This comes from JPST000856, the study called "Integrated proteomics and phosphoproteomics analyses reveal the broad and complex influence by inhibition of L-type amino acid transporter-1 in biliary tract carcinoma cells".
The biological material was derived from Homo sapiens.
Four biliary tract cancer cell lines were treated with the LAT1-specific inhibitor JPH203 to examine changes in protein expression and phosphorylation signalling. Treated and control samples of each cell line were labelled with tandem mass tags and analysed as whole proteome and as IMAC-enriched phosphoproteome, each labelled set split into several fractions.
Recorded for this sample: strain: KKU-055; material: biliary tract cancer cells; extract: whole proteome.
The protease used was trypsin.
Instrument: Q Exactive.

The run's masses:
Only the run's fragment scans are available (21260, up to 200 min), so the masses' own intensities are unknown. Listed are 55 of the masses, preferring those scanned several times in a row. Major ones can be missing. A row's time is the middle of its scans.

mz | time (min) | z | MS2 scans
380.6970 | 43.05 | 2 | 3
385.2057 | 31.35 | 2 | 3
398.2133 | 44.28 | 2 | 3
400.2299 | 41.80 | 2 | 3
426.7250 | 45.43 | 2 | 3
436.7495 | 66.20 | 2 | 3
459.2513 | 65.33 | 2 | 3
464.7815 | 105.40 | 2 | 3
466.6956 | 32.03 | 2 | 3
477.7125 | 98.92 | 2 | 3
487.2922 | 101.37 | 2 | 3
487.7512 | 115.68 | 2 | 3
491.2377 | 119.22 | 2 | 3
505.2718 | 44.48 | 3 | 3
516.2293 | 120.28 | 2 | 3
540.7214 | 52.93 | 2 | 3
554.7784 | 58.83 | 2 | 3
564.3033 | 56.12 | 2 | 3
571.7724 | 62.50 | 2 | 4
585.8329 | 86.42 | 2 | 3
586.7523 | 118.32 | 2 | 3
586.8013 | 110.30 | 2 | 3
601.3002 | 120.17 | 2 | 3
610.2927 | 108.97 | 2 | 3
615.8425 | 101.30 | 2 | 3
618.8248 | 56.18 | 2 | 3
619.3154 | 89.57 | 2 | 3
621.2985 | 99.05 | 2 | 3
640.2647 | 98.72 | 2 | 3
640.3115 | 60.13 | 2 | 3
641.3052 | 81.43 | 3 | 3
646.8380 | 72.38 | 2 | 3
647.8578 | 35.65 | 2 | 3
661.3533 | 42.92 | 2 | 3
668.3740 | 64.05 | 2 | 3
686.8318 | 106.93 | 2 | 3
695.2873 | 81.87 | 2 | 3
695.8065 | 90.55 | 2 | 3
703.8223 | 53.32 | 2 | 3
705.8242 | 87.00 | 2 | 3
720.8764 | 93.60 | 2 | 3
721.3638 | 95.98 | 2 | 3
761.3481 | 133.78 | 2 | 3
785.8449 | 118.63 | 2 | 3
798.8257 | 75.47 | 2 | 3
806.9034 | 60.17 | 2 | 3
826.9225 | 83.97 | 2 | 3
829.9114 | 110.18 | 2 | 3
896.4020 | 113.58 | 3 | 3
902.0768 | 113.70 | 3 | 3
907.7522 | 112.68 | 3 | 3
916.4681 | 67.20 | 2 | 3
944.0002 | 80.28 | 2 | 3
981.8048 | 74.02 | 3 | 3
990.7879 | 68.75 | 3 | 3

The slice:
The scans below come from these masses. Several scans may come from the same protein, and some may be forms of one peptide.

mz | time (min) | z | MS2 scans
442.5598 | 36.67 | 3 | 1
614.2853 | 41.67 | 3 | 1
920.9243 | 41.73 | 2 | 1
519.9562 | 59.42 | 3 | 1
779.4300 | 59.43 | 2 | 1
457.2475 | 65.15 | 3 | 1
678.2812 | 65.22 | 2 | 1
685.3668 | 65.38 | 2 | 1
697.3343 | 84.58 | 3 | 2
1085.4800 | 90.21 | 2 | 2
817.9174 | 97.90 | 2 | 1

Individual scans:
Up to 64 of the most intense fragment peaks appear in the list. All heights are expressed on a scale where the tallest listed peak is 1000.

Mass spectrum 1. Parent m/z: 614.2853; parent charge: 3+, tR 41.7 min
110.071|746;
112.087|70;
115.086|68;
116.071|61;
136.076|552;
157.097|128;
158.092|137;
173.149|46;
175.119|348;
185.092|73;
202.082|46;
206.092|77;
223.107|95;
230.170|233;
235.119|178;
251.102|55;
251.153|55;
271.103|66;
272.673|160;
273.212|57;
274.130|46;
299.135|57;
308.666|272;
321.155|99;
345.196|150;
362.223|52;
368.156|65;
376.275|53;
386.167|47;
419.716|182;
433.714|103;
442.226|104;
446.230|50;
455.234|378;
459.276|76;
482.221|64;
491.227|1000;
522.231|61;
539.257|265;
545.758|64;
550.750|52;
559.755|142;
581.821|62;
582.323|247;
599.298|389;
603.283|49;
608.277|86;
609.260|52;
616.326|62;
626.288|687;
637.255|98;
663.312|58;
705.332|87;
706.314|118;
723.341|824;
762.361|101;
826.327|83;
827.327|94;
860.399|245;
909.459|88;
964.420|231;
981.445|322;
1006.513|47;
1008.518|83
Proposed peptides:
1) [+229.1629]-DRDYSDHPSGGSYR, probability 0.99
Protein: RNA-binding motif protein, X chromosome (RBMX, P38159) (or a close relative)
Peak assignments:
imm H 110.071
imm R-NH3 112.087
imm Y 136.076
int. PS-CO 157.097
y1-NH3 158.092
y1 175.119
int. PS 185.092
int. SGG 202.082
int. YS-CO 223.107
intact tag 230.170
int. HP 235.119
int. YS 251.102
b2^2+ 251.153
int. PSGG 299.135
b3^2+ 308.666
y2-NH3 321.155
b1 345.196
int. PSGGS 386.167
b5^2+ 433.714
b6-H2O^2+ 482.221
b6^2+ 491.227
y5-NH3 522.231
y5 539.257
b7-H2O^2+ 550.750
b7^2+ 559.755
b3-NH3 599.298
b8^2+ 608.277
y6-NH3 609.260
b3 616.326
y6 626.288
y7-H2O 705.332
y7-NH3 706.314
y7 723.341
b4-NH3 762.361
y8 860.399
b6-NH3 964.420
b6 981.445

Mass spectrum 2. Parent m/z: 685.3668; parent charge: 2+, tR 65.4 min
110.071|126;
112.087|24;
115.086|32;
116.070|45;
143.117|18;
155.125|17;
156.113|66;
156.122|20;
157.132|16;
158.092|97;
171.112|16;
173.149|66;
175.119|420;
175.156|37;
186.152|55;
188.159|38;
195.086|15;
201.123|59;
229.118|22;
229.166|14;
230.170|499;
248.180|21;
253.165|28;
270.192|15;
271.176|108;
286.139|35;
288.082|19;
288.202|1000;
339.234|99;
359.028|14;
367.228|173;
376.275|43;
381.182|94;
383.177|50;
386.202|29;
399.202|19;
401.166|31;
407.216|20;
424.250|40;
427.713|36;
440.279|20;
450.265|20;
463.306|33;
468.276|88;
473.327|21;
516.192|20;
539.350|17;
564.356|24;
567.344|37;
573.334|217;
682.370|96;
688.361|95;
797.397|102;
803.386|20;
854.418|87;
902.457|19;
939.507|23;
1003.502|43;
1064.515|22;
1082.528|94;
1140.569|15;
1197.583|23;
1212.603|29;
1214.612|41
Proposed peptides:
1) [+229.1629]-HTVDDGLDIR, probability 0.99
Protein: Cullin-associated NEDD8-dissociated protein 1 (CAND1, Q86VP6)
Peak assignments:
imm H 110.071
imm R-NH3 112.087
int. GL-CO 143.117
y1-NH3 158.092
int. GL 171.112
y1 175.119
int. TV 201.123
int. LD 229.118
intact tag 230.170
y2-H2O 270.192
y2-NH3 271.176
int. DGL 286.139
int. DDG 288.082
y2 288.202
a1 339.234
b1 367.228
y3-NH3 386.202
b5^2+ 399.202
int. DDGL 401.166
b6^2+ 427.713
a2 440.279
b2-H2O 450.265
b2 468.276
a3 539.350
b3 567.344
y5 573.334
b4 682.370
y6 688.361
b5 797.397
y7 803.386
b6 854.418
y8 902.457
y9 1003.502
b8-H2O 1064.515
b8 1082.528

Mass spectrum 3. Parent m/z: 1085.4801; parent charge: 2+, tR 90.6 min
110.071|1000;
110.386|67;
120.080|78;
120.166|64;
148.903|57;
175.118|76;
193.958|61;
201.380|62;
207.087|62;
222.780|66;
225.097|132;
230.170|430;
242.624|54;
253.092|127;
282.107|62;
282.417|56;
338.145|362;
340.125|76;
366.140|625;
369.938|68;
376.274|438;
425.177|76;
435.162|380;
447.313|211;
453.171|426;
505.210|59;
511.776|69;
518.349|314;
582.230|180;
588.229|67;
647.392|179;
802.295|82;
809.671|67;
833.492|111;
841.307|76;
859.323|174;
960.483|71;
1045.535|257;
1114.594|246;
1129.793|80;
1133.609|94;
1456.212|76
Proposed peptides:
1) [+42.0106]-ADHSFSDGVPS[+79.9663]DSVEAAK[+229.1629], probability 0.95
2) [+42.0106]-ADHSFSDGVPSDS[+79.9663]VEAAK[+229.1629], probability 0.05
Protein: Nucleosome assembly protein 1-like 4 (NAP1L4, Q99733)
Peak assignments (first sequence):
imm H 110.071
imm F 120.080
int. HS-H2O 207.087
int. HS 225.097
intact tag 230.170
int. DH 253.092
a3 338.145
int. DHS 340.125
b3 366.140
y1 376.274
a4 425.177
b4-H2O 435.162
y2 447.313
b4 453.171
y3 518.349
b5-H2O 582.230
y4 647.392
b7 802.295
y6 833.492
b8-H2O 841.307
b8 859.323
y9-H3PO4 1114.594

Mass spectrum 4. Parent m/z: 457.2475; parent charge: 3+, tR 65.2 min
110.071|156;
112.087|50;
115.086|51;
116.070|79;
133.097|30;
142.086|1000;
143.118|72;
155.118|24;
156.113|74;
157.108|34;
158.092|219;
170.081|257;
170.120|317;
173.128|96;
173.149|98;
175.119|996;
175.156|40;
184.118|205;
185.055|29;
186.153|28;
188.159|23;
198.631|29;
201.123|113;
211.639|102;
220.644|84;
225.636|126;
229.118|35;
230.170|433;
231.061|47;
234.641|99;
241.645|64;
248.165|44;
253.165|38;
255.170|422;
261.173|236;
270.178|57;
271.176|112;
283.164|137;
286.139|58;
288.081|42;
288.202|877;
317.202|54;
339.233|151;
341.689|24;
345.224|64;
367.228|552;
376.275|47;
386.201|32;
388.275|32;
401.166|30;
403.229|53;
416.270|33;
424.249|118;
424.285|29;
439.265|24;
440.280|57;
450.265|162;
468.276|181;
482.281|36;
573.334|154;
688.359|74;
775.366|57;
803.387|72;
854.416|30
Same neutral mass as scan 2, at another charge and at about the same time. The peaks in common include scan 2's b1, b2, b6, y1, y2, y5, y6 and y7.
Proposed peptides:
1) [+229.1629]-HTVDDGLDIR, probability 0.99
Protein: Cullin-associated NEDD8-dissociated protein 1 (CAND1, Q86VP6)
Peak assignments:
imm H 110.071
imm R-NH3 112.087
y1-H2O 157.108
y1-NH3 158.092
int. TV-CO 173.128
y1 175.119
b1^2+ 184.118
int. TV 201.123
b2-H2O^2+ 225.636
int. LD 229.118
intact tag 230.170
int. DD 231.061
b2^2+ 234.641
y2-NH3 271.176
int. DGL 286.139
int. DDG 288.081
y2 288.202
a1 339.233
b4^2+ 341.689
b1 367.228
y3-NH3 386.201
int. DDGL 401.166
y3 403.229
a2 440.280
b2-H2O 450.265
b2 468.276
y5 573.334
y6 688.359
y7 803.387
b6 854.416

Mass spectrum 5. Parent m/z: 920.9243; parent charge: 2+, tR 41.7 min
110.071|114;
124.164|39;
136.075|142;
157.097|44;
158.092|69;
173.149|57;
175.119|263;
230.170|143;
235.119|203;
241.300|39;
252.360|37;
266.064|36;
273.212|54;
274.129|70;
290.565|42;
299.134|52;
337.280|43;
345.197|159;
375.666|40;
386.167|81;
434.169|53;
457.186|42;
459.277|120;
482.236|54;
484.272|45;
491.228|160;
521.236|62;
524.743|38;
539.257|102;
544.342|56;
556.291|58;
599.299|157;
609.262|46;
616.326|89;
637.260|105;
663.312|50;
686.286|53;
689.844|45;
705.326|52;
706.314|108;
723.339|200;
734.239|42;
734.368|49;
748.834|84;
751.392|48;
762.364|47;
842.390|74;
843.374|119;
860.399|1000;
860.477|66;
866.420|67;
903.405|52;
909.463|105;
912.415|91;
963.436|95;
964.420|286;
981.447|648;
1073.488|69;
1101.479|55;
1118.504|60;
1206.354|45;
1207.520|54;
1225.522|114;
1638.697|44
The same neutral mass as scan 1, in a different charge state and at about the same time. Recurring here: that scan's b1, b3, b6, y1, y5, y7 and y8.
Proposed peptides:
1) [+229.1629]-DRDYSDHPSGGSYR, probability 0.99
Protein: RNA-binding motif protein, X chromosome (RBMX, P38159) (or a close relative)
Peak assignments:
imm H 110.071
imm Y 136.075
y1-NH3 158.092
y1 175.119
intact tag 230.170
int. HP 235.119
int. PSGG 299.134
b1 345.197
int. PSGGS 386.167
y4 482.236
b2-NH3 484.272
y5 539.257
b3-NH3 599.299
y6-NH3 609.262
b3 616.326
y7-H2O 705.326
y7-NH3 706.314
y7 723.339
y13^2+ 748.834
b4-NH3 762.364
y8-H2O 842.390
y8-NH3 843.374
y8 860.399
b5 866.420
precursor-NH3^2+ 912.415
b6-H2O 963.436
b6-NH3 964.420
b6 981.447
b7-NH3 1101.479
b7 1118.504
y11-H2O 1207.520
y11 1225.522

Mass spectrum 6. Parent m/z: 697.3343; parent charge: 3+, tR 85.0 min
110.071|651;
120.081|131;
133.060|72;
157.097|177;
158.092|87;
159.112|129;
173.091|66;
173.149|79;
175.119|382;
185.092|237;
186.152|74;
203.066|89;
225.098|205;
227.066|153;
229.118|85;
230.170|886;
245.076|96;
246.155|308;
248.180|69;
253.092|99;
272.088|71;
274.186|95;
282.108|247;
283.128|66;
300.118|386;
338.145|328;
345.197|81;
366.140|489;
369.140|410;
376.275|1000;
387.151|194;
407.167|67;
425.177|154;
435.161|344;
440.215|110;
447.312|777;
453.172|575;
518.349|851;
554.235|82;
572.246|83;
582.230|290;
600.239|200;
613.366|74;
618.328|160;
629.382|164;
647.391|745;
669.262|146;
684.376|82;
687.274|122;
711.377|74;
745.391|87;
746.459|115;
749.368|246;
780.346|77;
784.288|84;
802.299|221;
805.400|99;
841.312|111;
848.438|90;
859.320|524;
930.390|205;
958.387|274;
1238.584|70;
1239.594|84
Relative to scan 3, this peptide measures about 79.96 Da lighter. The peaks in common include scan 3's b3, b4, b7, b8, y1, y2, y3 and y4.
Proposed peptides:
1) [+42.0106]-ADHSFSDGVPSDSVEAAK[+229.1629], probability 0.99
Protein: Nucleosome assembly protein 1-like 4 (NAP1L4, Q99733)
Peak assignments:
imm H 110.071
imm F 120.081
int. GV 157.097
int. PS 185.092
int. SD 203.066
int. HS 225.098
int. VE 229.118
intact tag 230.170
int. DH 253.092
int. PSD-H2O 282.108
int. PSD 300.118
a3 338.145
b3 366.140
y1 376.275
int. PSDS 387.151
a4 425.177
b4-H2O 435.161
y2 447.312
b4 453.172
y3 518.349
a5 572.246
b5-H2O 582.230
b5 600.239
y4-H2O 629.382
y4 647.391
b6-H2O 669.262
b6 687.274
y5 746.459
b7-H2O 784.288
b7 802.299
b8-H2O 841.312
b8 859.320
a9 930.390
b9 958.387

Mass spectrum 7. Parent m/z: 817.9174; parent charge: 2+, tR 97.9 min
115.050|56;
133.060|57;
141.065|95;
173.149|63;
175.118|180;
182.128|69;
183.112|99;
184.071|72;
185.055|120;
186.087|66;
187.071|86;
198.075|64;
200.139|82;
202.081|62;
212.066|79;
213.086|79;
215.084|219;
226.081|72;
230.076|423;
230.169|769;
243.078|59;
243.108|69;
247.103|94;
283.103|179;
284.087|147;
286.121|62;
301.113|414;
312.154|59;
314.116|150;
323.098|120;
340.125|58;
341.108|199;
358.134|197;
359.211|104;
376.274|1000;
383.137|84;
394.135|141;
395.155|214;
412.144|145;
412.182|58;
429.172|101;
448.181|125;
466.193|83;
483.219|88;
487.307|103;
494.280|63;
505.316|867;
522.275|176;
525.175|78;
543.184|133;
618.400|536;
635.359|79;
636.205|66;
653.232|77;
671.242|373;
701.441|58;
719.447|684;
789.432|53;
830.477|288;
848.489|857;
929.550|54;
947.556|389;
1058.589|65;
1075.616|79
Proposed peptides: unassigned

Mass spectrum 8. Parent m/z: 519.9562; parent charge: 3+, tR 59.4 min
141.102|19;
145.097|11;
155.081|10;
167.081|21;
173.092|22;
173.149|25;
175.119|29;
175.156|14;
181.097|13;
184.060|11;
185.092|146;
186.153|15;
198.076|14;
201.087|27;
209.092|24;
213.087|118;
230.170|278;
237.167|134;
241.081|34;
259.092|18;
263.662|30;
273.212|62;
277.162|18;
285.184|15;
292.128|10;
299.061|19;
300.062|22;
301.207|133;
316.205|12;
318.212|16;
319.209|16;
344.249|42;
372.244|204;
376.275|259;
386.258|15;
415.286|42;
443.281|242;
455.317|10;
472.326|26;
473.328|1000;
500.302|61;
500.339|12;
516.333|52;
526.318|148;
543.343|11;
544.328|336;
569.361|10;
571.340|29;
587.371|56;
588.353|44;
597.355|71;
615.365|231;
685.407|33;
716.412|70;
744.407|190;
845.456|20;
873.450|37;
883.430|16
Proposed peptides:
1) [+229.1629]-AAATAEEPDPK[+229.1629], probability 0.99
Protein: Nucleosome assembly protein 1-like 4 (NAP1L4, Q99733)
Peak assignments:
int. AT-CO 145.097
int. AT-H2O 155.081
int. AT 173.092
int. PD-CO 185.092
int. AE 201.087
int. PD 213.087
intact tag 230.170
y2^2+ 237.167
int. EE-H2O 241.081
int. EE 259.092
a1 273.212
b1 301.207
a2 344.249
b2 372.244
y1 376.275
a3 415.286
b3 443.281
y2-H2O 455.317
y2 473.328
a4 516.333
b4-H2O 526.318
b4 544.328
a5 587.371
y3 588.353
b5-H2O 597.355
b5 615.365
y4 685.407
a6 716.412
b6 744.407
a7 845.456
b7 873.450

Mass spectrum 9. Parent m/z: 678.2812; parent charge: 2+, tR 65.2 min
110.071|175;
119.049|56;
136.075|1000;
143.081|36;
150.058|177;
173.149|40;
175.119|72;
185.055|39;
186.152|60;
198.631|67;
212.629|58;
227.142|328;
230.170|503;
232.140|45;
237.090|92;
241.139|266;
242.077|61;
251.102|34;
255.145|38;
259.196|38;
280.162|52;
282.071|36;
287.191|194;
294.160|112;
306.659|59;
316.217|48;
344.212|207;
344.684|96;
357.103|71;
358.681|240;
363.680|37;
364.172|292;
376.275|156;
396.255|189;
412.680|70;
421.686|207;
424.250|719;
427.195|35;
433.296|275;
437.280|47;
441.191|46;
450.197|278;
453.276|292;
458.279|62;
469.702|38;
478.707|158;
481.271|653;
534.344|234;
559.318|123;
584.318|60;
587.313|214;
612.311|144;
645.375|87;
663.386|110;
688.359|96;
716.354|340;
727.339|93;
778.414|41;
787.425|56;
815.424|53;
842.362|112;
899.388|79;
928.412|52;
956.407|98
Proposed peptides:
1) [+229.1629]-GGHMDDGGYSM, probability 0.99
Protein: RNA-binding motif protein, X chromosome (RBMX, P38159) (or a close relative)
Peak assignments:
imm H 110.071
imm Y 136.075
y1 150.058
intact tag 230.170
y2 237.090
int. YS 251.102
a1 259.196
b1 287.191
a2 316.217
b2 344.212
b5^2+ 364.172
b6-H2O^2+ 412.680
b6^2+ 421.686
b7-H2O^2+ 441.191
b7^2+ 450.197
a3 453.276
b8-H2O^2+ 469.702
b8^2+ 478.707
b3 481.271
a4 584.318
b4 612.311
b5 727.339
b6 842.362
b7 899.388
a8 928.412
b8 956.407

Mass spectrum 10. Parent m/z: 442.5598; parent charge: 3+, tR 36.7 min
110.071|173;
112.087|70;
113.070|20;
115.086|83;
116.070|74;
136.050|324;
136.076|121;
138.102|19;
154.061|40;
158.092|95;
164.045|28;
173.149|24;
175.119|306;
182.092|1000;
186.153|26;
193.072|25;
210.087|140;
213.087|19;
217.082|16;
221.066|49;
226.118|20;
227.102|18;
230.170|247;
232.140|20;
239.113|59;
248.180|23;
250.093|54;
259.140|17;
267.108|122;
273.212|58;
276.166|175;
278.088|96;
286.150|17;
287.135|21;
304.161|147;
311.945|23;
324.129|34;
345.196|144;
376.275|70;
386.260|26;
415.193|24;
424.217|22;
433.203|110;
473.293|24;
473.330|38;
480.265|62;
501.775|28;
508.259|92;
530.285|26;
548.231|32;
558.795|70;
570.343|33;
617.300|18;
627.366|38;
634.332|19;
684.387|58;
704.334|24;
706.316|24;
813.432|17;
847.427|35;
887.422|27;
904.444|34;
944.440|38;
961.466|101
Proposed peptides:
1) [+229.1629]-DYPSSRDTR, probability 0.99
Protein: RNA-binding motif protein, X chromosome (RBMX, P38159) (or a close relative)
Peak assignments:
imm R-NH3 112.087
imm Y 136.076
y1-NH3 158.092
y1 175.119
intact tag 230.170
y2-NH3 259.140
y2 276.166
b1 345.196
a2 480.265
b2 508.259
y5-NH3 617.300
y6-NH3 704.334

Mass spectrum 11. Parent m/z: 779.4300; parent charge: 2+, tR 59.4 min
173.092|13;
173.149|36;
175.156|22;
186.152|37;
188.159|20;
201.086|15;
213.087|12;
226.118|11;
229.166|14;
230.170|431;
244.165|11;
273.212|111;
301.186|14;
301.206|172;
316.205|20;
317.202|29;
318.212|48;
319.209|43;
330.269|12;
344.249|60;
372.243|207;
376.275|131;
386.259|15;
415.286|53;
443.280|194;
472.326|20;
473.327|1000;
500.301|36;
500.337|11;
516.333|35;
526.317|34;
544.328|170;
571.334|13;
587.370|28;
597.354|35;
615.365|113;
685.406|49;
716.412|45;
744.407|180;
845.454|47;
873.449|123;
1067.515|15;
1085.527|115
Same neutral mass as scan 8, in a different charge state and at about the same time. Recurring here: scan 8's b3, b4, b5, b6, b7, y1, y2 and y4.
Proposed peptides:
1) [+229.1629]-AAATAEEPDPK[+229.1629], probability 0.99
Protein: Nucleosome assembly protein 1-like 4 (NAP1L4, Q99733)
Peak assignments:
int. AT 173.092
int. AE 201.086
int. PD 213.087
intact tag 230.170
a1 273.212
b1 301.206
a2 344.249
b2 372.243
y1 376.275
a3 415.286
b3 443.280
y2 473.327
a4 516.333
b4-H2O 526.317
b4 544.328
a5 587.370
b5-H2O 597.354
b5 615.365
y4 685.406
a6 716.412
b6 744.407
a7 845.454
b7 873.449
b9-H2O 1067.515
b9 1085.527

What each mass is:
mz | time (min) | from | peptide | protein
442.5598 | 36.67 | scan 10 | [+229.1629]-DYPSSRDTR | RBMX (or a close relative)
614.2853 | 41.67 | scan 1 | [+229.1629]-DRDYSDHPSGGSYR | RBMX (or a close relative)
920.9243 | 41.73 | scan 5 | [+229.1629]-DRDYSDHPSGGSYR | RBMX (or a close relative)
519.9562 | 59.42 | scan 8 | [+229.1629]-AAATAEEPDPK[+229.1629] | NAP1L4
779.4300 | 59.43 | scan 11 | [+229.1629]-AAATAEEPDPK[+229.1629] | NAP1L4
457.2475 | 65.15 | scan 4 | [+229.1629]-HTVDDGLDIR | CAND1
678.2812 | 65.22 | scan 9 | [+229.1629]-GGHMDDGGYSM | RBMX (or a close relative)
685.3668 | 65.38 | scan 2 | [+229.1629]-HTVDDGLDIR | CAND1
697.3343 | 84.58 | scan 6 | [+42.0106]-ADHSFSDGVPSDSVEAAK[+229.1629] | NAP1L4
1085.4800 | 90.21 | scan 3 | [+42.0106]-ADHSFSDGVPS[+79.9663]DSVEAAK[+229.1629] (site uncertain) | NAP1L4
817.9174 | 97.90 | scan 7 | unknown | -

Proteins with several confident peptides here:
- Scans 1, 5, 9 and 10: 3 peptides of RNA-binding motif protein, X chromosome (RBMX, P38159). These scans cover residues 126-136, 224-232 and 269-282 of its 391 residues. Each could also come from a close relative.
- Scans 3, 6, 8 and 11: 2 peptides of Nucleosome assembly protein 1-like 4 (NAP1L4, Q99733). These scans cover residues 2-19 and 147-157 of its 375 residues.